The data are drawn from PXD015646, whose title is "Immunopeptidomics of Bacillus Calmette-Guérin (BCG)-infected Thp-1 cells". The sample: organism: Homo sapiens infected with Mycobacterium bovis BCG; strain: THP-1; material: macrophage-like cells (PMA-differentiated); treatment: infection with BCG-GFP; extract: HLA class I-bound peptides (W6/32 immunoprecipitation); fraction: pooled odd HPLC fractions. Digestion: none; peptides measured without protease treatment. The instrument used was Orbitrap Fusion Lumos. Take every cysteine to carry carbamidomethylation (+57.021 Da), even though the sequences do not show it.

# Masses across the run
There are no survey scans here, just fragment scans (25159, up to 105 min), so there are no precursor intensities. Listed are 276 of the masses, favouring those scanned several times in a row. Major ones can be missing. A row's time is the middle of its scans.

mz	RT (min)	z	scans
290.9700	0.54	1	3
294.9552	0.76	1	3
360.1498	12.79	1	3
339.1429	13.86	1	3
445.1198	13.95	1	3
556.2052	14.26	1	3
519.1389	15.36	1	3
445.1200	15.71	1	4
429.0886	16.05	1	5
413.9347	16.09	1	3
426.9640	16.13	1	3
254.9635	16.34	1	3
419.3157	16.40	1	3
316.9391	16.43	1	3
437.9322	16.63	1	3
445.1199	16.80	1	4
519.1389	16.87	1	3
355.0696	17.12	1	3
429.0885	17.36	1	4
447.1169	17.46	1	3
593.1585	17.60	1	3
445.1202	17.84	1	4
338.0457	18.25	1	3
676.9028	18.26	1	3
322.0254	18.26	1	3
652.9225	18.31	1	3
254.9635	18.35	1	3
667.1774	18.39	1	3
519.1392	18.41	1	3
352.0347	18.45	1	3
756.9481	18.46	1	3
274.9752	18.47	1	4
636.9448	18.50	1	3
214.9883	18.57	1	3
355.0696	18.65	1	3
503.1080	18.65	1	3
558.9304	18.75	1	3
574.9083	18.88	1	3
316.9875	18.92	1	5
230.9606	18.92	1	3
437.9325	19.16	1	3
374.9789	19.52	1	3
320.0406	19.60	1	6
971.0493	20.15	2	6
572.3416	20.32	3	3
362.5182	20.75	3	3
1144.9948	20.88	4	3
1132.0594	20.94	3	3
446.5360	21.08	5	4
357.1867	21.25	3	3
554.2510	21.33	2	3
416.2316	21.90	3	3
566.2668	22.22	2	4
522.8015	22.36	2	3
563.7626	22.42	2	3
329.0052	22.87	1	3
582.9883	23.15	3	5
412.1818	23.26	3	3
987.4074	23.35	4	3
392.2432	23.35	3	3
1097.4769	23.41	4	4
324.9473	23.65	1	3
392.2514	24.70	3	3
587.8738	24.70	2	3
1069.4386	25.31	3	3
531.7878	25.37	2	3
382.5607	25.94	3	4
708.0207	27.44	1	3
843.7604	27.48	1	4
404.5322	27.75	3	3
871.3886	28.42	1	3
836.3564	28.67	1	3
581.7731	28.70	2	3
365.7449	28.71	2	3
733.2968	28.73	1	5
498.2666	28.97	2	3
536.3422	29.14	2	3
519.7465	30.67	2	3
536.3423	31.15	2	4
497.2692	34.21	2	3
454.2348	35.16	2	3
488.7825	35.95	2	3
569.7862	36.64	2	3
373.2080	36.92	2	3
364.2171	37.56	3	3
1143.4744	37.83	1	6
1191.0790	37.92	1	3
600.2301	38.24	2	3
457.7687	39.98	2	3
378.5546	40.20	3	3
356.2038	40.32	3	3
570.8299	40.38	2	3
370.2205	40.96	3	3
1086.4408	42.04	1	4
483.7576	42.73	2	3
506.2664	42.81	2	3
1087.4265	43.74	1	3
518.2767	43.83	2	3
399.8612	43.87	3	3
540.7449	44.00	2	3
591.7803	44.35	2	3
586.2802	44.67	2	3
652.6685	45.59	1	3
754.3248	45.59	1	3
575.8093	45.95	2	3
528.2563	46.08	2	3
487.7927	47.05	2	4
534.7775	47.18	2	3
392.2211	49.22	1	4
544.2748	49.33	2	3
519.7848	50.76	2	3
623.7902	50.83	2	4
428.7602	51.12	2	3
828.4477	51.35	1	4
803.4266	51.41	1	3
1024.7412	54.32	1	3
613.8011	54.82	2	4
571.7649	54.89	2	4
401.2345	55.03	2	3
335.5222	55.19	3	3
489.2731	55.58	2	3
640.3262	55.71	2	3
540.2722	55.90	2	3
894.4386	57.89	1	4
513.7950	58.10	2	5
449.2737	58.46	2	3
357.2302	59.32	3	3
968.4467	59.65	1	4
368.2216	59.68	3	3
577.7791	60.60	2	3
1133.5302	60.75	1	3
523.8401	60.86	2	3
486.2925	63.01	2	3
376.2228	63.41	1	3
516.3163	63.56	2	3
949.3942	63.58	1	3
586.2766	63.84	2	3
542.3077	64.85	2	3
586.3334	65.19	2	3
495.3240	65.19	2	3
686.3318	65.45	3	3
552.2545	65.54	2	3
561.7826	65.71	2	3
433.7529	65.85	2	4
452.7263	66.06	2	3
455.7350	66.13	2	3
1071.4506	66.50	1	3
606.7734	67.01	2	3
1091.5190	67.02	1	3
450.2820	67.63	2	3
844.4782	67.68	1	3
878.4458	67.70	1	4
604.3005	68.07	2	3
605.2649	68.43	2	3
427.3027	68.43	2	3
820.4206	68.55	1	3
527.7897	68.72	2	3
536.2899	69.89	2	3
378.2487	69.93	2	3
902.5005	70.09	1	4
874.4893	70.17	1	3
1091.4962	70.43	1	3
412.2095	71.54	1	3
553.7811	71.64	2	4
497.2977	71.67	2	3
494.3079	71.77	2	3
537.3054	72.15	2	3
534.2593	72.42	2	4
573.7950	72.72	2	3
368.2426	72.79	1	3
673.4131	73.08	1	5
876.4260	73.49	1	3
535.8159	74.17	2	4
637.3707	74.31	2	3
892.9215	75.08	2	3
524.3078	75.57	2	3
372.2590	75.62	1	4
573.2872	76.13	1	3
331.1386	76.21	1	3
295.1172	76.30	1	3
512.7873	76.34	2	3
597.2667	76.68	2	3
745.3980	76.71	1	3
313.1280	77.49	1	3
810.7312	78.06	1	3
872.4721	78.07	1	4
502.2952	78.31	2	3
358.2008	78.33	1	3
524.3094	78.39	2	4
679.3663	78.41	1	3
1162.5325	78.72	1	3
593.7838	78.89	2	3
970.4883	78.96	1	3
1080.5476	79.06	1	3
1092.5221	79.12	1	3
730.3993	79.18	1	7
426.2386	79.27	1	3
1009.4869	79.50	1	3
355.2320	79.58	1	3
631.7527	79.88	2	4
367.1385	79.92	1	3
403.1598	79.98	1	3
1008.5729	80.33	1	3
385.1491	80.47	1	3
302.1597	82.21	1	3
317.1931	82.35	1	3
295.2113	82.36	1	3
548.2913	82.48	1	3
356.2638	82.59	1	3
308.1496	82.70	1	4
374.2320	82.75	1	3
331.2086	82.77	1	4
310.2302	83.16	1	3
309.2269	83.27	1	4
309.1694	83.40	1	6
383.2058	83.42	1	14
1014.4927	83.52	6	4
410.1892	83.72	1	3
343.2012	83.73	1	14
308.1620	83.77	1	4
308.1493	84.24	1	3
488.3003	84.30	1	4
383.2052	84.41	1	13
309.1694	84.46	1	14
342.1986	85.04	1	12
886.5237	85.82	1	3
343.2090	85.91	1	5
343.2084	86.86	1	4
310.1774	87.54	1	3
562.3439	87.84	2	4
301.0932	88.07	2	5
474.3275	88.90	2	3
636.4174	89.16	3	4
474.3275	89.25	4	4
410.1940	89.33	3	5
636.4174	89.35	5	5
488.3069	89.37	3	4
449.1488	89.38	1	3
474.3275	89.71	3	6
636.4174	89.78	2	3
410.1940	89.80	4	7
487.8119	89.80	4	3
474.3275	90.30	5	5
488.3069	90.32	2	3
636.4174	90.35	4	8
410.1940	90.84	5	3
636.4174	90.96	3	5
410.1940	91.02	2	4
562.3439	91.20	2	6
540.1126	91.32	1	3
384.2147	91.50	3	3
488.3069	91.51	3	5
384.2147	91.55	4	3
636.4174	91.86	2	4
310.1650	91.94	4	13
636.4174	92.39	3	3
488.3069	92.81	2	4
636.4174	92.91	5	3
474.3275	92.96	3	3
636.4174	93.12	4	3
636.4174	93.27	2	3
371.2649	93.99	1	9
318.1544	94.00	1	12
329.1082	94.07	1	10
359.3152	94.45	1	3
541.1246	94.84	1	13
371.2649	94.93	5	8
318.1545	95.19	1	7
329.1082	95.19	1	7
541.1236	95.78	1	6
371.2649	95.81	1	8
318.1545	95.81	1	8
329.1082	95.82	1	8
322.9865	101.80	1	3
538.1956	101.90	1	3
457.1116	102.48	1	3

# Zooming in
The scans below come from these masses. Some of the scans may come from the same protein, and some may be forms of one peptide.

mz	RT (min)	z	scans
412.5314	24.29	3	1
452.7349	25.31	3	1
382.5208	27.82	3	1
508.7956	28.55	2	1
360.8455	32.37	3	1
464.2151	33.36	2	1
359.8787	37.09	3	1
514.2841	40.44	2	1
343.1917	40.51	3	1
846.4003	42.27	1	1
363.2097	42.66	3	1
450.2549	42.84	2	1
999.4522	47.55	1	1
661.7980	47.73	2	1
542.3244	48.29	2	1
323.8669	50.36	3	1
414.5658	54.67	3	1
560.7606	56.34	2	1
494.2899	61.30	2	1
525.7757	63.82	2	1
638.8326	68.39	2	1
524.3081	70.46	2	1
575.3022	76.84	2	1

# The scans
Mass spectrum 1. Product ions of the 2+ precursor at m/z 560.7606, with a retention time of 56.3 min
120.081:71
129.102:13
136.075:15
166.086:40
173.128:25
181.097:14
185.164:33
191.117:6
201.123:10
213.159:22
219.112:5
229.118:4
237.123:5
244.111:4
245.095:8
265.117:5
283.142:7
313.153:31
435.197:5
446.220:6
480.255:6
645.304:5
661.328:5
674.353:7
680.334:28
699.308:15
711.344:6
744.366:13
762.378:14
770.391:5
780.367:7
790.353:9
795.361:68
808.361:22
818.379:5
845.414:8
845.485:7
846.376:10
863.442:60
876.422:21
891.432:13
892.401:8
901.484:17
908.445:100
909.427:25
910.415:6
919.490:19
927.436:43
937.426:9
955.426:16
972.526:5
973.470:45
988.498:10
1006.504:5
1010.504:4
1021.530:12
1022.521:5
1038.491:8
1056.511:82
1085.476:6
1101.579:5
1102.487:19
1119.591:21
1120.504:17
Likeliest peptide: M(ox)PNGKTYFF
How sure: near certain, 99%
Alternative assignments: -
Source protein: Matrix metalloproteinase-14 (MMP14, P50281, Homo sapiens)
Marked peaks:
| m/z | ion |
|---|---|
| 120.081 | imm F |
| 136.075 | imm Y |
| 166.086 | y1 |
| 181.097 | b2-CH4SO |
| 245.095 | b2 |
| 313.153 | y2 |
| 480.255 | b5-CH4SO |
| 645.304 | b6 |
| 661.328 | internal PNGKTY |
| 744.366 | y6-H2O |
| 762.378 | y6 |
| 780.367 | a7 |
| 790.353 | b7-H2O |
| 808.361 | b7 |
| 876.422 | y7 |
| 891.432 | b8-CH4SO |
| 927.436 | a8 |
| 937.426 | b8-H2O |
| 955.426 | b8 |
| 973.470 | y8 |
| 1120.504 | prec |

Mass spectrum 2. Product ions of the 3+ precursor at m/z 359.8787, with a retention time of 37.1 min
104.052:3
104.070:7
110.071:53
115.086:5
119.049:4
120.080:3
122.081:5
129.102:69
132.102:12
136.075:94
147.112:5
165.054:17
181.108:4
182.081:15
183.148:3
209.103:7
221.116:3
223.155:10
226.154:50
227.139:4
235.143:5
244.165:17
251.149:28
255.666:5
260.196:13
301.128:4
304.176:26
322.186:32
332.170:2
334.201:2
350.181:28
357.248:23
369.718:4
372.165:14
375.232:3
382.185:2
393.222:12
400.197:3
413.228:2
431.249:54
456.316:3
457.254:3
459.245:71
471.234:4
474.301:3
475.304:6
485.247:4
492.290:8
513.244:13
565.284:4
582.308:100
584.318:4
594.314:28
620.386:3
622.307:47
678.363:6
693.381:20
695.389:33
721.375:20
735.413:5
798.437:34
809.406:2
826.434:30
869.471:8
Likeliest peptide: HLAHYVPKI
How sure: near certain, 99%
Alternative assignments: -
Source protein: E3 ubiquitin-protein ligase UBR2 (UBR2, Q8IWV8, Homo sapiens)
Marked peaks:
| m/z | ion |
|---|---|
| 110.071 | imm H |
| 132.102 | y1 |
| 136.075 | imm Y |
| 223.155 | a2 |
| 251.149 | b2 |
| 260.196 | y2 |
| 304.176 | b3-H2O |
| 322.186 | b3 |
| 357.248 | y3 |
| 372.165 | internal AHY |
| 400.197 | internal HYV |
| 431.249 | a4 |
| 456.316 | y4 |
| 459.245 | b4 |
| 471.234 | internal AHYV |
| 485.247 | internal LAHY |
| 594.314 | a5 |
| 622.307 | b5 |
| 693.381 | a6 |
| 721.375 | b6 |

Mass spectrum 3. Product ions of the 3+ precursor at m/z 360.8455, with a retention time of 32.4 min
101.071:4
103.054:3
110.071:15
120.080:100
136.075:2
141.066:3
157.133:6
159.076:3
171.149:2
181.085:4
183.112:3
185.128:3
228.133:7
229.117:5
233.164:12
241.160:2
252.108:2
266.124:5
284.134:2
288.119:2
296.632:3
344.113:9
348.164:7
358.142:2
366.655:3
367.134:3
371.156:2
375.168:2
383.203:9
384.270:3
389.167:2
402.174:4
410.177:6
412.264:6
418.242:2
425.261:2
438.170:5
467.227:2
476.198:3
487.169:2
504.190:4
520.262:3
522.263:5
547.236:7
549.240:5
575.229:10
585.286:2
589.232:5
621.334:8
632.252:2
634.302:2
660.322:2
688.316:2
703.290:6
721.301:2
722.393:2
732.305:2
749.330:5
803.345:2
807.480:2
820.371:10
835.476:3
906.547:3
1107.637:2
Likeliest peptide: FLADNHHQV
How sure: near certain, 99%
Alternative assignments: -
Source protein: Serine-protein kinase ATM (ATM, Q13315, Homo sapiens)
Marked peaks:
| m/z | ion |
|---|---|
| 101.071 | imm Q |
| 110.071 | imm H |
| 120.080 | imm F |
| 157.133 | internal LA-CO |
| 185.128 | internal LA |
| 228.133 | y2-H2O |
| 229.117 | y2-NH3 |
| 233.164 | a2 |
| 252.108 | internal NH |
| 266.124 | internal HQ |
| 366.655 | y6-NH3++ |
| 367.134 | internal DNH |
| 375.168 | y6++ |
| 383.203 | y3 |
| 389.167 | internal NHH |
| 402.174 | y7-NH3++ |
| 438.170 | internal ADNH |
| 467.227 | y8++ |
| 504.190 | internal DNHH |
| 520.262 | y4 |
| 634.302 | y5 |
| 732.305 | y6-NH3 |
| 749.330 | y6 |
| 803.345 | y7-NH3 |
| 820.371 | y7 |

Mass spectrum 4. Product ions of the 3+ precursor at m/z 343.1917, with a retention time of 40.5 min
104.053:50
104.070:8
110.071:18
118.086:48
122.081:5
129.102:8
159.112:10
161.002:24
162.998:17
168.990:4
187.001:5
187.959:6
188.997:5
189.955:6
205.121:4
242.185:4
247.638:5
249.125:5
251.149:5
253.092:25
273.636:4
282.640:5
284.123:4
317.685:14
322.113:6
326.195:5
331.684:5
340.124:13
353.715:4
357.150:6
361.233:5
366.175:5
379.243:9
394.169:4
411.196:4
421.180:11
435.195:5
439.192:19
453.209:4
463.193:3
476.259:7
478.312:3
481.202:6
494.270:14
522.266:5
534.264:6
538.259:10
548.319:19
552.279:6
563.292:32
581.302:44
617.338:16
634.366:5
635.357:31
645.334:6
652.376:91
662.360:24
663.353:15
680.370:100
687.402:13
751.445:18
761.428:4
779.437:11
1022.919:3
Likeliest peptide: KLHDSVVMV
How sure: near certain, 99%
Alternative assignments: -
Source protein: Adipose-secreted signaling protein (ADISSP, Q9GZN8, Homo sapiens)
Marked peaks:
| m/z | ion |
|---|---|
| 104.053 | imm M |
| 110.071 | imm H |
| 118.086 | y1 |
| 242.185 | b2 |
| 247.638 | b4++ |
| 249.125 | y2 |
| 251.149 | internal LH |
| 253.092 | internal HD |
| 282.640 | b5-NH3++ |
| 322.113 | internal HDS-H2O |
| 331.684 | b6-H2O++ |
| 340.124 | internal HDS |
| 361.233 | b3-H2O |
| 366.175 | internal LHD |
| 379.243 | b3 |
| 439.192 | internal HDSV |
| 453.209 | internal LHDS |
| 476.259 | b4-H2O |
| 494.270 | b4 |
| 563.292 | b5-H2O |
| 581.302 | b5 |
| 652.376 | a6 |
| 662.360 | b6-H2O |
| 680.370 | b6 |
| 751.445 | a7 |
| 761.428 | b7-H2O |
| 779.437 | b7 |

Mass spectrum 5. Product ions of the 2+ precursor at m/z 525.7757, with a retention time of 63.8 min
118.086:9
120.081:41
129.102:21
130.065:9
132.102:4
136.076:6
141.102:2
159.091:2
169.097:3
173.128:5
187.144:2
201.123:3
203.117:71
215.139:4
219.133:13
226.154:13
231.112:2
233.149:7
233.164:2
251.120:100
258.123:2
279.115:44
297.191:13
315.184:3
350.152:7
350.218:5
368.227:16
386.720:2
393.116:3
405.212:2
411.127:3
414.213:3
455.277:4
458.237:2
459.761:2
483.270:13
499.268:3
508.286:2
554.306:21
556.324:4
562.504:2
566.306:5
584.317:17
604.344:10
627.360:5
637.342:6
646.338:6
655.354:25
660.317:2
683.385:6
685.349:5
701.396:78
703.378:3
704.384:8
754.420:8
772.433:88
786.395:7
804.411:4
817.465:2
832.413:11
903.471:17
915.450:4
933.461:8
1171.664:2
Likeliest peptide: FMAPKAWTV
How sure: near certain, 99%
Alternative assignments: -
Source protein: Bifunctional 3'-phosphoadenosine 5'-phosphosulfate synthase 1 (PAPSS1, O43252, Homo sapiens)
Marked peaks:
| m/z | ion |
|---|---|
| 118.086 | y1 |
| 120.081 | imm F |
| 141.102 | internal AP-CO |
| 159.091 | imm W |
| 169.097 | internal AP |
| 201.123 | y2-H2O |
| 219.133 | y2 |
| 226.154 | internal PK |
| 251.120 | a2 |
| 258.123 | internal AW |
| 279.115 | b2 |
| 297.191 | internal APK |
| 350.152 | b3 |
| 368.227 | internal APKA |
| 386.720 | y7++ |
| 405.212 | y3 |
| 458.237 | y4-H2O |
| 483.270 | internal PKAW |
| 584.317 | internal PKAWT |
| 604.344 | y5 |
| 646.338 | b6 |
| 683.385 | y6-H2O |
| 701.396 | y6 |
| 754.420 | y7-H2O |
| 772.433 | y7 |
| 832.413 | b7 |
| 903.471 | y8 |
| 915.450 | b8-H2O |
| 933.461 | b8 |

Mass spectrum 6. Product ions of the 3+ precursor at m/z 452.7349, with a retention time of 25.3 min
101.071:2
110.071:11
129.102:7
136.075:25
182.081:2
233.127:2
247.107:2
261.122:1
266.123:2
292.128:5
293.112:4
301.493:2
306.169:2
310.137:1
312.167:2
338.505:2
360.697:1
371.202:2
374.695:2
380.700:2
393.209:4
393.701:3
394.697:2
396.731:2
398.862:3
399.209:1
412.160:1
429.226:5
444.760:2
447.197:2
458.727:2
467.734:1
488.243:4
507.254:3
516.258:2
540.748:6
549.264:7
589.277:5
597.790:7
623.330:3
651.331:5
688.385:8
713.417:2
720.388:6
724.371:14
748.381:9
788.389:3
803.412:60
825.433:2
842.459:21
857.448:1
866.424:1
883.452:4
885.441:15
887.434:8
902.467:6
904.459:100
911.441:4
Likeliest peptide: unknown

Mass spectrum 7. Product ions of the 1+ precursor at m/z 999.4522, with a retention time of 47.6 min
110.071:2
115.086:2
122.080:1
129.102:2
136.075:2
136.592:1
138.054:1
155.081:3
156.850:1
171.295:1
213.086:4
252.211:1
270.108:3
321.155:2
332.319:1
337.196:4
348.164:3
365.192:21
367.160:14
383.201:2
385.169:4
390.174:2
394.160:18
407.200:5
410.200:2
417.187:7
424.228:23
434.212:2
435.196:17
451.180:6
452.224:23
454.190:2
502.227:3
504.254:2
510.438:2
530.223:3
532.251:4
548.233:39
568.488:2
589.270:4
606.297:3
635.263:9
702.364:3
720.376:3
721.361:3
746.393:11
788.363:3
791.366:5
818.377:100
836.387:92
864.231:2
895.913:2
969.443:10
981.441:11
Likeliest peptide: (pyro)-QPRSPGPDY
How sure: near certain, 99%
Alternative assignments: -
Source protein: Zinc finger protein Gfi-1 (GFI1, Q99684, Homo sapiens)
Marked peaks:
| m/z | ion |
|---|---|
| 136.075 | imm Y |
| 155.081 | internal PG |
| 213.086 | internal PD |
| 270.108 | internal GPD |
| 337.196 | a3 |
| 365.192 | b3 |
| 367.160 | internal PGPD |
| 394.160 | y3 |
| 424.228 | a4 |
| 434.212 | b4-H2O |
| 435.196 | b4-NH3 |
| 451.180 | y4 |
| 452.224 | b4 |
| 530.223 | y5-H2O |
| 532.251 | b5-NH3 |
| 548.233 | y5 |
| 589.270 | b6-NH3 |
| 606.297 | b6 |
| 635.263 | y6 |
| 791.366 | y7 |
| 818.377 | b8 |
| 981.441 | prec-H2O |

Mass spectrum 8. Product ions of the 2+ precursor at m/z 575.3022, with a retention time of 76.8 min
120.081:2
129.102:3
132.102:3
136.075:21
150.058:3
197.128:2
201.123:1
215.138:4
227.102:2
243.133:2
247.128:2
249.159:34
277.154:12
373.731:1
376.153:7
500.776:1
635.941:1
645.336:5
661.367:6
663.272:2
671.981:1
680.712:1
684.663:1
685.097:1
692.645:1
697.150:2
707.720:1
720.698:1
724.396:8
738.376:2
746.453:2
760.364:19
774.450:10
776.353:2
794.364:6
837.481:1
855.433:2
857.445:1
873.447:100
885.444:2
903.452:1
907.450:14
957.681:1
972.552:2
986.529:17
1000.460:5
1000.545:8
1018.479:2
Likeliest peptide: YLLDRLPEM
How sure: near certain, 99%
Alternative assignments: -
Source protein: Transformation/transcription domain-associated protein (TRRAP, Q9Y4A5, Homo sapiens)
Marked peaks:
| m/z | ion |
|---|---|
| 136.075 | imm Y |
| 150.058 | y1 |
| 227.102 | internal PE |
| 249.159 | a2 |
| 277.154 | b2 |
| 376.153 | y3 |
| 500.776 | b8++ |
| 645.336 | y5 |
| 661.367 | b5 |
| 746.453 | a6 |
| 760.364 | y6 |
| 774.450 | b6 |
| 855.433 | y7-H2O |
| 873.447 | y7 |
| 972.552 | a8 |
| 986.529 | y8 |
| 1000.545 | b8 |

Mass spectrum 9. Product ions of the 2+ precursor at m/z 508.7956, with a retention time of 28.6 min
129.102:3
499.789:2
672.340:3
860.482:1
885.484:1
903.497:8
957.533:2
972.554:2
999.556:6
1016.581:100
Likeliest peptide: RTTSRSPVL
How sure: very likely, 90%
Alternative assignments: -
Source protein: Mitogen-activated protein kinase kinase kinase kinase 4 (MAP4K4, O95819, Homo sapiens)
Marked peaks:
| m/z | ion |
|---|---|
| 499.789 | prec-H2O++ |
| 672.340 | b6-NH3 |
| 860.482 | y8 |
| 885.484 | b8 |
| 1016.581 | prec |

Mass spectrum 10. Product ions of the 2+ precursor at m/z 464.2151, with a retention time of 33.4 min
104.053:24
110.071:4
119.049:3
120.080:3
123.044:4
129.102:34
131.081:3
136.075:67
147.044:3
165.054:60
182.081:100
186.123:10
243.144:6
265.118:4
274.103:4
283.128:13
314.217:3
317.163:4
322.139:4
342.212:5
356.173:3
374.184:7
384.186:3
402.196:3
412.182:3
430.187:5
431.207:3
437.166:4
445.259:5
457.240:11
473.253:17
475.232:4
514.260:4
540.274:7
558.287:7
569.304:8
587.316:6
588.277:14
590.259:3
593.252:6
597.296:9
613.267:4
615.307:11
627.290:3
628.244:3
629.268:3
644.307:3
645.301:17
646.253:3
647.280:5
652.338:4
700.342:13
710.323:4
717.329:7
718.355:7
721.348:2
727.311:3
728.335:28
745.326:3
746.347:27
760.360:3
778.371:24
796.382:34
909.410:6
Likeliest peptide: MGKGVDGTY
How sure: near certain, 99%
Alternative assignments: -
Source protein: Histone-lysine N-methyltransferase, H3 lysine-36 specific (NSD1, Q96L73, Homo sapiens)
Marked peaks:
| m/z | ion |
|---|---|
| 104.053 | imm M |
| 136.075 | imm Y |
| 182.081 | y1 |
| 186.123 | internal GK |
| 243.144 | internal GKG |
| 265.118 | y2-H2O |
| 274.103 | internal DGT |
| 283.128 | y2 |
| 317.163 | b3 |
| 322.139 | y3-H2O |
| 342.212 | internal GKGV |
| 356.173 | b4-H2O |
| 374.184 | b4 |
| 437.166 | y4-H2O |
| 445.259 | a5 |
| 473.253 | b5 |
| 588.277 | b6 |
| 593.252 | y6-H2O |
| 627.290 | b7-H2O |
| 645.301 | b7 |
| 718.355 | a8 |
| 721.348 | y7-H2O |
| 728.335 | b8-H2O |
| 746.347 | b8 |
| 778.371 | y8-H2O |
| 796.382 | y8 |

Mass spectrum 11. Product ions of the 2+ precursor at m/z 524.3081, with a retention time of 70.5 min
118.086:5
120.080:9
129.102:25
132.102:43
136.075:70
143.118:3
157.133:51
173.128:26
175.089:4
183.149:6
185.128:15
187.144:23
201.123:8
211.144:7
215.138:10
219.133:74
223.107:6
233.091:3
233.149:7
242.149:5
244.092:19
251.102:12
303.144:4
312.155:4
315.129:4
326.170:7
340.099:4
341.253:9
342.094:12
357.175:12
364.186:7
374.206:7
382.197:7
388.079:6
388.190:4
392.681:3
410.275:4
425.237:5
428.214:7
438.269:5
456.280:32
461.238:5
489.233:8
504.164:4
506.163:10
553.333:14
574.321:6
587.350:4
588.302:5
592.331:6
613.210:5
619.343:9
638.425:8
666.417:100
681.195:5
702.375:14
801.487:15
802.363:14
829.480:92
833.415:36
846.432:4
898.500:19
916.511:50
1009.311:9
Likeliest peptide: KLVDPLYSI
How sure: near certain, 99%
Alternative assignments: -
Source protein: Glucosamine-6-phosphate deaminase 1 (GNPDA1, P46926, Homo sapiens)
Marked peaks:
| m/z | ion |
|---|---|
| 132.102 | y1 |
| 136.075 | imm Y |
| 183.149 | internal PL-CO |
| 201.123 | y2-H2O |
| 211.144 | internal PL |
| 219.133 | y2 |
| 223.107 | internal YS-CO |
| 233.091 | internal YS-H2O |
| 251.102 | internal YS |
| 312.155 | internal VDP |
| 326.170 | internal DPL |
| 341.253 | b3 |
| 364.186 | y3-H2O |
| 374.206 | internal PLY |
| 382.197 | y3 |
| 425.237 | internal LVDP |
| 438.269 | b4-H2O |
| 456.280 | b4 |
| 461.238 | internal PLYS |
| 489.233 | internal DPLY |
| 553.333 | b5 |
| 574.321 | y5-H2O |
| 592.331 | y5 |
| 638.425 | a6 |
| 666.417 | b6 |
| 801.487 | a7 |
| 829.480 | b7 |
| 898.500 | b8-H2O |
| 916.511 | b8 |

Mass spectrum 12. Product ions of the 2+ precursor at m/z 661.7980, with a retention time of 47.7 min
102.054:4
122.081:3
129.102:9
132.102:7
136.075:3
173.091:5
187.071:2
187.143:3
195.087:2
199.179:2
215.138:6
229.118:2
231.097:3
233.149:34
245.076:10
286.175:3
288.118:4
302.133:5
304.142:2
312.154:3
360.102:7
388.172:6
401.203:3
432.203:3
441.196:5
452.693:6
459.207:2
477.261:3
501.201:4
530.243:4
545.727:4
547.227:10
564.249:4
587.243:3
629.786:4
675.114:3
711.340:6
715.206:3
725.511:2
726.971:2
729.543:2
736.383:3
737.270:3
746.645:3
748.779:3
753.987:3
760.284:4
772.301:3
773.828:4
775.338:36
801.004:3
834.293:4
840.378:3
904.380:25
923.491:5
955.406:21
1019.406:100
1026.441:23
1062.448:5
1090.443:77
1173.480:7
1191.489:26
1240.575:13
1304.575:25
Likeliest peptide: RM(ox)QDLDEDATL
How sure: near certain, 99%
Alternative assignments: -
Source protein: Coatomer subunit epsilon (COPE, O14579, Homo sapiens)
Marked peaks:
| m/z | ion |
|---|---|
| 102.054 | imm E |
| 132.102 | y1 |
| 173.091 | internal AT |
| 187.071 | internal DA |
| 215.138 | y2-H2O |
| 229.118 | internal DL |
| 233.149 | y2 |
| 245.076 | internal DE |
| 286.175 | y3-H2O |
| 288.118 | internal DAT |
| 304.142 | b2 |
| 360.102 | internal DED |
| 388.172 | b6++ |
| 401.203 | y4-H2O |
| 432.203 | b3 |
| 452.693 | b7++ |
| 501.201 | b8-H2O++ |
| 530.243 | y5-H2O |
| 545.727 | b9++ |
| 547.227 | b4 |
| 587.243 | b10-H2O++ |
| 711.340 | b6-CH4SO |
| 775.338 | b6 |
| 840.378 | b7-CH4SO |
| 904.380 | b7 |
| 955.406 | b8-CH4SO |
| 1019.406 | b8 |
| 1026.441 | b9-CH4SO |
| 1062.448 | a9 |
| 1090.443 | b9 |
| 1173.480 | b10-H2O |
| 1191.489 | b10 |

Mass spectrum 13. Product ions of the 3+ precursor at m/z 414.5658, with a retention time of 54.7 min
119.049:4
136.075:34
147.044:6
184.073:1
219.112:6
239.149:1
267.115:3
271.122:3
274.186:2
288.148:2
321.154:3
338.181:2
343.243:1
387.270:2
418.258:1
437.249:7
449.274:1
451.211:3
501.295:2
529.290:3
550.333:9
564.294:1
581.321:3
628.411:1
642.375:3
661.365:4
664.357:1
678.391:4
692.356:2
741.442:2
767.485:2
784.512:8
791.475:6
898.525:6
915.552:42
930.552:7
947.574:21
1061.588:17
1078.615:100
Likeliest peptide: YMRLQLVRY
How sure: near certain, 99%
Alternative assignments: -
Source protein: Histone H4 transcription factor (HINFP, Q9BQA5, Homo sapiens)
Marked peaks:
| m/z | ion |
|---|---|
| 136.075 | imm Y |
| 267.115 | a2 |
| 288.148 | internal MR |
| 321.154 | y2-NH3 |
| 338.181 | y2 |
| 437.249 | y3 |
| 451.211 | b3 |
| 529.290 | internal MRLQ |
| 550.333 | y4 |
| 564.294 | b4 |
| 661.365 | y5-NH3 |
| 664.357 | a5 |
| 678.391 | y5 |
| 692.356 | b5 |
| 791.475 | y6 |
| 930.552 | y7-NH3 |
| 947.574 | y7 |
| 1061.588 | y8-NH3 |
| 1078.615 | y8 |

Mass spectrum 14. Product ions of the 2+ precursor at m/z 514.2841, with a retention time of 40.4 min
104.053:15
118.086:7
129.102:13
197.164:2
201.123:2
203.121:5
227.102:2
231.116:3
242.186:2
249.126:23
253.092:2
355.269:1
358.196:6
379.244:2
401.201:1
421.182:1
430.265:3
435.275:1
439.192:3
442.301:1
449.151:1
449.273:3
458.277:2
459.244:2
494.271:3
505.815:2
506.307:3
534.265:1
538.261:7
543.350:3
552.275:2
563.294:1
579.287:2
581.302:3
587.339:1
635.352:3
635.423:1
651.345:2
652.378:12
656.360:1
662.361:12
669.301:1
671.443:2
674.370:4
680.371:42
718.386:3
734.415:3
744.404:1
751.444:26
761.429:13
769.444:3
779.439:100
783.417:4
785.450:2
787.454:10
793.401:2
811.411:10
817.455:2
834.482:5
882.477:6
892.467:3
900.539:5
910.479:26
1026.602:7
The same neutral mass as scan 4, in a different charge state and at about the same time. Recurring here: scan 4's b2, b3, b4, b5, b6, b7, y1 and y2.
Likeliest peptide: KLHDSVVMV
How sure: near certain, 99%
Alternative assignments: -
Source protein: Adipose-secreted signaling protein (ADISSP, Q9GZN8, Homo sapiens)
Marked peaks:
| m/z | ion |
|---|---|
| 104.053 | imm M |
| 118.086 | y1 |
| 231.116 | y2-H2O |
| 242.186 | b2 |
| 249.126 | y2 |
| 253.092 | internal HD |
| 379.244 | b3 |
| 401.201 | internal DSVV |
| 439.192 | internal HDSV |
| 494.271 | b4 |
| 563.294 | b5-H2O |
| 581.302 | b5 |
| 652.378 | a6 |
| 662.361 | b6-H2O |
| 680.371 | b6 |
| 751.444 | a7 |
| 761.429 | b7-H2O |
| 779.439 | b7 |
| 892.467 | b8-H2O |
| 910.479 | b8 |
Likely interfering peptide: KLLSKTPEL [z=2] - b3 355.269, y3 358.196, b4 442.301, y4 459.244, y5 587.339, b6 671.443, y6 674.370, y7 787.454, y8 900.539

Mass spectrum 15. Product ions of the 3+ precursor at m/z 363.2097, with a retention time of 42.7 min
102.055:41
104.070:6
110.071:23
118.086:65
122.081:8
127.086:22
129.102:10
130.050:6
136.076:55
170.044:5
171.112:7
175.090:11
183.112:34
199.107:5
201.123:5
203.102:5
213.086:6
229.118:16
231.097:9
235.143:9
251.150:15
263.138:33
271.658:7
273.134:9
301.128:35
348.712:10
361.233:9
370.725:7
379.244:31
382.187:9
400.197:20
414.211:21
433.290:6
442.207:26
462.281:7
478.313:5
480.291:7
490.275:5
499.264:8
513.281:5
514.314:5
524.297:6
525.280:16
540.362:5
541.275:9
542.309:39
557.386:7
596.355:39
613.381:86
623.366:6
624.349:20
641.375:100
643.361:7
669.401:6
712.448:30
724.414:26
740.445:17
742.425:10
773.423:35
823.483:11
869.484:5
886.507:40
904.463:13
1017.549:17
Likeliest peptide: KLHYVVTEV
How sure: near certain, 99%
Alternative assignments: -
Source protein: Transformation/transcription domain-associated protein (TRRAP, Q9Y4A5, Homo sapiens)
Marked peaks:
| m/z | ion |
|---|---|
| 102.055 | imm E |
| 110.071 | imm H |
| 118.086 | y1 |
| 136.076 | imm Y |
| 229.118 | y2-H2O |
| 271.658 | b4++ |
| 361.233 | b3-H2O |
| 370.725 | b6++ |
| 379.244 | b3 |
| 400.197 | internal HYV |
| 414.211 | internal LHY |
| 499.264 | internal HYVV |
| 513.281 | internal LHYV |
| 514.314 | a4 |
| 524.297 | b4-H2O |
| 525.280 | b4-NH3 |
| 542.309 | b4 |
| 613.381 | a5 |
| 623.366 | b5-H2O |
| 624.349 | b5-NH3 |
| 641.375 | b5 |
| 712.448 | a6 |
| 740.445 | b6 |
| 823.483 | b7-H2O |

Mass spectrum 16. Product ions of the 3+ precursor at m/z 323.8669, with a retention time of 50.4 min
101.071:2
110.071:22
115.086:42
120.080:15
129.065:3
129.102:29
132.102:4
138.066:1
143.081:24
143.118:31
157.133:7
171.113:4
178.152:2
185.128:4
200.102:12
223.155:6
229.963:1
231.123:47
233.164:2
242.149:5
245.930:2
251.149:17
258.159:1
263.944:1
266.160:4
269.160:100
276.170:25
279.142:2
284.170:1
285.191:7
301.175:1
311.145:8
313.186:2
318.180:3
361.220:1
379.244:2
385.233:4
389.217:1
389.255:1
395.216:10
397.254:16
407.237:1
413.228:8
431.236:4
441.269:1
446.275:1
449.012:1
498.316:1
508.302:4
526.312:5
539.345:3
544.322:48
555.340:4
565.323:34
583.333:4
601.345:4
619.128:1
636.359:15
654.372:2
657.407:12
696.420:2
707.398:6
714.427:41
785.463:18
Likeliest peptide: IAAGIFKHL
How sure: very likely, 85%
Alternative assignments: -
Source protein: BRO1 domain-containing protein BROX (BROX, Q5VW32, Homo sapiens)
Marked peaks:
| m/z | ion |
|---|---|
| 101.071 | internal AG-CO |
| 110.071 | imm H |
| 115.086 | internal AA-CO |
| 120.080 | imm F |
| 129.065 | internal AG |
| 132.102 | y1 |
| 143.081 | internal AA |
| 143.118 | internal GI-CO |
| 157.133 | a2 |
| 171.113 | internal GI |
| 185.128 | b2 |
| 200.102 | internal AAG |
| 242.149 | internal AGI |
| 251.149 | y2-H2O |
| 266.160 | internal KH |
| 269.160 | y2 |
| 276.170 | internal FK |
| 285.191 | a4 |
| 313.186 | b4 |
| 318.180 | internal GIF |
| 379.244 | y3-H2O |
| 389.217 | internal AGIF |
| 389.255 | internal IFK |
| 397.254 | y3 |
| 413.228 | internal FKH |
| 446.275 | internal GIFK |
| 526.312 | y4-H2O |
| 544.322 | y4 |
| 657.407 | y5 |
| 714.427 | y6 |
| 785.463 | y7 |

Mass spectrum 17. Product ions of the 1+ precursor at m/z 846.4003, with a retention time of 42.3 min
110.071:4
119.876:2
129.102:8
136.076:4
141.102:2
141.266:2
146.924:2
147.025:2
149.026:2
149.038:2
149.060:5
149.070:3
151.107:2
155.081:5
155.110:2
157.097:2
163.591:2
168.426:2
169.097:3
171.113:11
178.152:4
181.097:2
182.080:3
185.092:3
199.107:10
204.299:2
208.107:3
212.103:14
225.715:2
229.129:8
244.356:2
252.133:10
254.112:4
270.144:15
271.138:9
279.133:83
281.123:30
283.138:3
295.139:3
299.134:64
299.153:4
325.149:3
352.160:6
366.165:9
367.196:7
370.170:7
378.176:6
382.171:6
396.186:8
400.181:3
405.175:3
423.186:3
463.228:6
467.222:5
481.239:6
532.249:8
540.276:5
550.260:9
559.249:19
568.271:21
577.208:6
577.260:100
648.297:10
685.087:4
Likeliest peptide: TPAPGGSPY
How sure: near certain, 99%
Alternative assignments: -
Source protein: Protein polybromo-1 (PBRM1, Q86U86, Homo sapiens)
Marked peaks:
| m/z | ion |
|---|---|
| 136.076 | imm Y |
| 141.102 | internal PA-CO |
| 155.081 | internal PG |
| 157.097 | internal SP-CO |
| 169.097 | internal PA |
| 171.113 | a2 |
| 182.080 | y1 |
| 185.092 | internal SP |
| 199.107 | b2 |
| 212.103 | internal PGG |
| 270.144 | b3 |
| 279.133 | y2 |
| 283.138 | internal APGG |
| 299.134 | internal PGGS |
| 366.165 | y3 |
| 367.196 | b4 |
| 396.186 | internal PGGSP |
| 405.175 | y4-H2O |
| 423.186 | y4 |
| 463.228 | b6-H2O |
| 467.222 | internal PAPGGS |
| 481.239 | b6 |
| 540.276 | a7 |
| 550.260 | b7-H2O |
| 559.249 | y6-H2O |
| 568.271 | b7 |
| 577.260 | y6 |
| 648.297 | y7 |

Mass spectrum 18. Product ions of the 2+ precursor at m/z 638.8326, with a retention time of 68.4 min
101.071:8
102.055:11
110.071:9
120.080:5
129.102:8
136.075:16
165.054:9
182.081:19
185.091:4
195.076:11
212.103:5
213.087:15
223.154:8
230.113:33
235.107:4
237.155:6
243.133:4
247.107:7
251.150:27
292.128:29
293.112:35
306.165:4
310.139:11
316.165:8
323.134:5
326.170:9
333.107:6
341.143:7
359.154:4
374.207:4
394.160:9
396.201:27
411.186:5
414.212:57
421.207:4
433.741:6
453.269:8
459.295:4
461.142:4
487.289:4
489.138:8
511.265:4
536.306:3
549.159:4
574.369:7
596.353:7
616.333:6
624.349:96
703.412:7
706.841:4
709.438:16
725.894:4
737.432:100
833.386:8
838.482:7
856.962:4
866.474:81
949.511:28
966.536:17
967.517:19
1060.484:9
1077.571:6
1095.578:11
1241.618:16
Likeliest peptide: HLYPLIETQY
How sure: near certain, 99%
Alternative assignments: -
Source protein: Thrombospondin type-1 domain-containing protein 7A (THSD7A, Q9UPZ6, Homo sapiens)
Marked peaks:
| m/z | ion |
|---|---|
| 101.071 | imm Q |
| 102.055 | imm E |
| 110.071 | imm H |
| 136.075 | imm Y |
| 182.081 | y1 |
| 212.103 | internal TQ-H2O |
| 223.154 | a2 |
| 230.113 | internal TQ |
| 243.133 | internal IE |
| 251.150 | b2 |
| 292.128 | y2-H2O |
| 293.112 | y2-NH3 |
| 310.139 | y2 |
| 341.143 | internal ETQ-H2O |
| 359.154 | internal ETQ |
| 374.207 | internal LYP |
| 394.160 | y3-NH3 |
| 396.201 | b3-H2O |
| 411.186 | y3 |
| 414.212 | b3 |
| 433.741 | b7++ |
| 453.269 | internal PLIE |
| 487.289 | internal LYPL |
| 511.265 | b4 |
| 596.353 | a5 |
| 624.349 | b5 |
| 709.438 | a6 |
| 737.432 | b6 |
| 838.482 | a7 |
| 866.474 | b7 |
| 949.511 | b8-H2O |
| 967.517 | b8 |
| 1077.571 | b9-H2O |
| 1095.578 | b9 |

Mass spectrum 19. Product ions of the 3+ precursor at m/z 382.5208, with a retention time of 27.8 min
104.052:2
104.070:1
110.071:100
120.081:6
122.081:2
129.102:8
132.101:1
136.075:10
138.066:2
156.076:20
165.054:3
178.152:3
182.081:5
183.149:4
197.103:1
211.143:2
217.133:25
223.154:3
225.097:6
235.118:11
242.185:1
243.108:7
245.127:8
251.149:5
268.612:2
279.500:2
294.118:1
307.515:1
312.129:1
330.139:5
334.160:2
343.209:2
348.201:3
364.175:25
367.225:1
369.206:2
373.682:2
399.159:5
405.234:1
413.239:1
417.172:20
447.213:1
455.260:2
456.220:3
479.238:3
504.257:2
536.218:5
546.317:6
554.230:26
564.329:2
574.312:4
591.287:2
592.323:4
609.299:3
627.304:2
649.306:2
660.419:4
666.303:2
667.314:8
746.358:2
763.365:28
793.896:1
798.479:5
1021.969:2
Likeliest peptide: HPFPLHSSSH
How sure: near certain, 99%
Alternative assignments: -
Source protein: Probable JmjC domain-containing histone demethylation protein 2C (JMJD1C, Q15652, Homo sapiens)
Marked peaks:
| m/z | ion |
|---|---|
| 110.071 | imm H |
| 120.081 | imm F |
| 138.066 | y1-H2O |
| 156.076 | y1 |
| 183.149 | internal PL-CO |
| 211.143 | internal PL |
| 217.133 | internal PF-CO |
| 223.154 | internal LH-CO |
| 225.097 | y2-H2O |
| 235.118 | b2 |
| 243.108 | y2 |
| 245.127 | internal PF |
| 251.149 | internal LH |
| 268.612 | y5-H2O++ |
| 312.129 | y3-H2O |
| 330.139 | y3 |
| 334.160 | y6++ |
| 348.201 | internal PLH |
| 364.175 | b3-H2O |
| 373.682 | y7-H2O++ |
| 399.159 | y4-H2O |
| 417.172 | y4 |
| 447.213 | y8-H2O++ |
| 455.260 | internal PFPL |
| 456.220 | y8++ |
| 479.238 | b4 |
| 536.218 | y5-H2O |
| 554.230 | y5 |
| 564.329 | a5 |
| 574.312 | b5-H2O |
| 592.323 | b5 |
| 609.299 | internal PLHSSS |
| 649.306 | y6-H2O |
| 667.314 | y6 |
| 746.358 | y7-H2O |

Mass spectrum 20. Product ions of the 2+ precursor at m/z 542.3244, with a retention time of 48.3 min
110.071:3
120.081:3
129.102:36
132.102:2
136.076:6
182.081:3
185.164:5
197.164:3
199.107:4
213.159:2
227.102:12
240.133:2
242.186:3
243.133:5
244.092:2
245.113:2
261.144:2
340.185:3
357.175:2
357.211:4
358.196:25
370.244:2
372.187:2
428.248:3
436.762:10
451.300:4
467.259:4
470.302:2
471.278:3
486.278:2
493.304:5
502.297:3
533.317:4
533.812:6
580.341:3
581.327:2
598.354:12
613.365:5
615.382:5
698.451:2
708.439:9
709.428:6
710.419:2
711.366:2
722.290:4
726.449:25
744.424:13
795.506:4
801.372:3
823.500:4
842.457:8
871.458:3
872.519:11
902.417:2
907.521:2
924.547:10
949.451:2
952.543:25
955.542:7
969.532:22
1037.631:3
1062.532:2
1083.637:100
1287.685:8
Likeliest peptide: KLDQKLPEL
How sure: likely, 75%
Alternative assignments: KEGAVLKPEL (long shot, 20%)
The fragments do not clearly separate these candidates.
Source protein: 1-aminocyclopropane-1-carboxylate synthase-like protein 1 (ACCS, Q96QU6, Homo sapiens), if the peptide is right
Marked peaks (top candidate):
| m/z | ion |
|---|---|
| 132.102 | y1 |
| 242.186 | b2 |
| 243.133 | y2-H2O |
| 261.144 | y2 |
| 340.185 | b3-NH3 |
| 357.175 | internal LDQ |
| 357.211 | b3 |
| 358.196 | y3 |
| 370.244 | internal QKL |
| 372.187 | internal DQK |
| 467.259 | b4-H2O |
| 471.278 | y4 |
| 533.317 | prec-H2O++ |
| 533.812 | prec-NH3++ |
| 613.365 | b5 |
| 698.451 | a6 |
| 708.439 | b6-H2O |
| 709.428 | b6-NH3 |
| 726.449 | b6 |
| 795.506 | a7 |
| 823.500 | b7 |
| 842.457 | y7 |
| 924.547 | a8 |
| 952.543 | b8 |
| 955.542 | y8 |
| 1083.637 | prec |
Likely interfering peptide: VLKEIVERV [z=2] - b2 213.159, y4 502.297, y5 615.382, y6 744.424, y7 872.519

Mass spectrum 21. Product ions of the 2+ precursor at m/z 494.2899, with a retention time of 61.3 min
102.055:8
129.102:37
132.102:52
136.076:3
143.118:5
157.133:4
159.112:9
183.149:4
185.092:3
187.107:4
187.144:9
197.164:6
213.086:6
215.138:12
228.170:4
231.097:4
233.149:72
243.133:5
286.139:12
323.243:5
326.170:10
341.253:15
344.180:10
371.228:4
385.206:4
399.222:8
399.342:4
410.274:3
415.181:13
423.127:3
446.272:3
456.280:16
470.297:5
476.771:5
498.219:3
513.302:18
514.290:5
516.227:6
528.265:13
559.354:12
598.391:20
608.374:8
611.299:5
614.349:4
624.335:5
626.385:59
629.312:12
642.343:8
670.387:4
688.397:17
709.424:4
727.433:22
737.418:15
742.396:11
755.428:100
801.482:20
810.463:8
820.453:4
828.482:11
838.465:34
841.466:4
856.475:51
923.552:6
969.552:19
Likeliest peptide: KVIDGLETL
How sure: near certain, 98%
Alternative assignments: -
Source protein: Peptidyl-prolyl cis-trans isomerase-like 3 (PPIL3, Q9H2H8, Homo sapiens)
Marked peaks:
| m/z | ion |
|---|---|
| 102.055 | imm E |
| 132.102 | y1 |
| 213.086 | internal ET-H2O |
| 215.138 | y2-H2O |
| 228.170 | b2 |
| 231.097 | internal ET |
| 233.149 | y2 |
| 243.133 | internal LE |
| 286.139 | internal IDG |
| 323.243 | b3-H2O |
| 341.253 | b3 |
| 344.180 | y3-H2O |
| 385.206 | internal VIDG |
| 399.222 | internal IDGL |
| 415.181 | internal DGLE |
| 456.280 | b4 |
| 513.302 | b5 |
| 514.290 | y5-H2O |
| 598.391 | a6 |
| 608.374 | b6-H2O |
| 626.385 | b6 |
| 629.312 | y6-H2O |
| 727.433 | a7 |
| 737.418 | b7-H2O |
| 742.396 | y7-H2O |
| 755.428 | b7 |
| 828.482 | a8 |
| 838.465 | b8-H2O |
| 841.466 | y8-H2O |
| 856.475 | b8 |

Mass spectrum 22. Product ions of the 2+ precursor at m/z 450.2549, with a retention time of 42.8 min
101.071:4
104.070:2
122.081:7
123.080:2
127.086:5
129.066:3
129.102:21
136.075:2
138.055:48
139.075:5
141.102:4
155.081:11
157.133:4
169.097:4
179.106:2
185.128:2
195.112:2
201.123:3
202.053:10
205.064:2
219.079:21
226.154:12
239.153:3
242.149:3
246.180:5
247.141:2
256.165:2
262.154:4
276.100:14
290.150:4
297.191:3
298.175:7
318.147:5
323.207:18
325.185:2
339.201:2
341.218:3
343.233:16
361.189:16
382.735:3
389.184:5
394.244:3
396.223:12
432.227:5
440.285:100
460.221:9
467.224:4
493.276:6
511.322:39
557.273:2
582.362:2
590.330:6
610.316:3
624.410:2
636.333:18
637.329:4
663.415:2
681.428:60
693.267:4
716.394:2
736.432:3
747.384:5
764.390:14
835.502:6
Likeliest peptide: AM(ox)GIAPPKV
How sure: near certain, 99%
Alternative assignments: -
Source protein: U4/U6 small nuclear ribonucleoprotein Prp3 (PRPF3, O43395, Homo sapiens)
Marked peaks:
| m/z | ion |
|---|---|
| 141.102 | internal AP-CO |
| 155.081 | b2-CH4SO |
| 157.133 | internal IA-CO |
| 169.097 | internal AP |
| 185.128 | internal IA |
| 195.112 | internal PP |
| 205.064 | internal M(ox)G |
| 219.079 | b2 |
| 226.154 | internal PK |
| 242.149 | internal GIA |
| 246.180 | y2 |
| 256.165 | y5++ |
| 276.100 | b3 |
| 318.147 | internal M(ox)GI |
| 323.207 | internal PPK |
| 325.185 | b4-CH4SO |
| 339.201 | internal GIAP |
| 341.218 | y7++ |
| 343.233 | y3 |
| 361.189 | a4 |
| 389.184 | b4 |
| 394.244 | internal APPK |
| 396.223 | b5-CH4SO |
| 432.227 | a5 |
| 440.285 | y4 |
| 460.221 | b5 |
| 493.276 | b6-CH4SO |
| 511.322 | y5 |
| 557.273 | b6 |
| 590.330 | b7-CH4SO |
| 624.410 | y6 |
| 681.428 | y7 |

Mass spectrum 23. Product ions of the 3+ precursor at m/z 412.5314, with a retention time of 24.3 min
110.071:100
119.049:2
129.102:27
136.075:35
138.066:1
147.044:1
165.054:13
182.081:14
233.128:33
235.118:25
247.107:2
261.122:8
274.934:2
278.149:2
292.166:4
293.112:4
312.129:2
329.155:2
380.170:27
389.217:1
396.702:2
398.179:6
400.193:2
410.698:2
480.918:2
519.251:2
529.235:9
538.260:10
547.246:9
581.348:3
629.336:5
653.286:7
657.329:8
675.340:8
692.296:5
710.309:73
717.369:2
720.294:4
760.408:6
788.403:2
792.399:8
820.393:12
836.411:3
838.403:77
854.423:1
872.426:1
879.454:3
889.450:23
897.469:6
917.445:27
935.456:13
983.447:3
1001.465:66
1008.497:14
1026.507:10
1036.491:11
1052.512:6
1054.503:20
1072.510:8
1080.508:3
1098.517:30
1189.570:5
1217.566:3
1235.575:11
Likeliest peptide: HPYKGDRAEY
How sure: near certain, 99%
Alternative assignments: -
Source protein: CDP-diacylglycerol--glycerol-3-phosphate 3-phosphatidyltransferase, mitochondrial (PGS1, Q32NB8, Homo sapiens)
Marked peaks:
| m/z | ion |
|---|---|
| 110.071 | imm H |
| 136.075 | imm Y |
| 182.081 | y1 |
| 235.118 | b2 |
| 261.122 | y4-NH3++ |
| 292.166 | internal YK |
| 293.112 | y2-H2O |
| 329.155 | internal GDR |
| 380.170 | b3-H2O |
| 389.217 | internal PYK |
| 398.179 | b3 |
| 400.193 | internal GDRA |
| 410.698 | y7-H2O++ |
| 538.260 | y4 |
| 653.286 | y5 |
| 692.296 | y6-H2O |
| 710.309 | y6 |
| 717.369 | internal PYKGDR |
| 820.393 | y7-H2O |
| 836.411 | b7-H2O |
| 838.403 | y7 |
| 854.423 | b7 |
| 983.447 | y8-H2O |
| 1001.465 | y8 |
| 1026.507 | a9 |
| 1036.491 | b9-H2O |
| 1054.503 | b9 |
| 1080.508 | y9-H2O |
| 1098.517 | y9 |
| 1235.575 | prec |

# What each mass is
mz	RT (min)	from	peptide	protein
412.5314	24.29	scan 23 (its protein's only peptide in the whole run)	HPYKGDRAEY	PGS1 (rests on one peptide)
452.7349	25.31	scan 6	unknown	-
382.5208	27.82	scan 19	HPFPLHSSSH	JMJD1C
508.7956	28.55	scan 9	RTTSRSPVL	MAP4K4
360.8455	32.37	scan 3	FLADNHHQV	ATM
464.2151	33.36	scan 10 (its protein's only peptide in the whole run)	MGKGVDGTY	NSD1 (rests on one peptide)
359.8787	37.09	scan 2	HLAHYVPKI	UBR2
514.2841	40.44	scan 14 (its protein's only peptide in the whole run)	KLHDSVVMV	ADISSP (rests on one peptide)
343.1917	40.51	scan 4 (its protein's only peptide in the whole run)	KLHDSVVMV	ADISSP (rests on one peptide)
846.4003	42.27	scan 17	TPAPGGSPY	PBRM1
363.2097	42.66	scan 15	KLHYVVTEV	TRRAP
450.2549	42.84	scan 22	AM(ox)GIAPPKV	PRPF3
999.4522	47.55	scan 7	(pyro)-QPRSPGPDY	GFI1
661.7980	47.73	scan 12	RM(ox)QDLDEDATL	COPE
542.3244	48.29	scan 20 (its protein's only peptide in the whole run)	KLDQKLPEL (uncertain)	ACCS, if the peptide is right (rests on one peptide)
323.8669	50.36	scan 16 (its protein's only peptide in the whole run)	IAAGIFKHL	BROX (rests on one peptide)
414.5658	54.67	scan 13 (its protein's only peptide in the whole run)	YMRLQLVRY	HINFP (rests on one peptide)
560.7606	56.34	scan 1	M(ox)PNGKTYFF	MMP14
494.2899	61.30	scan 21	KVIDGLETL	PPIL3
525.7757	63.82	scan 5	FMAPKAWTV	PAPSS1
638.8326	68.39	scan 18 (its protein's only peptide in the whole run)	HLYPLIETQY	THSD7A (rests on one peptide)
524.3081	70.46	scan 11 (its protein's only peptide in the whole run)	KLVDPLYSI	GNPDA1 (rests on one peptide)
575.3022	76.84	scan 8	YLLDRLPEM	TRRAP

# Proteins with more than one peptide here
- Scans 8 and 15: 2 peptides of Transformation/transcription domain-associated protein (TRRAP, Q9Y4A5, Homo sapiens). These scans cover residues 692-700 and 911-919 of its 3859 residues.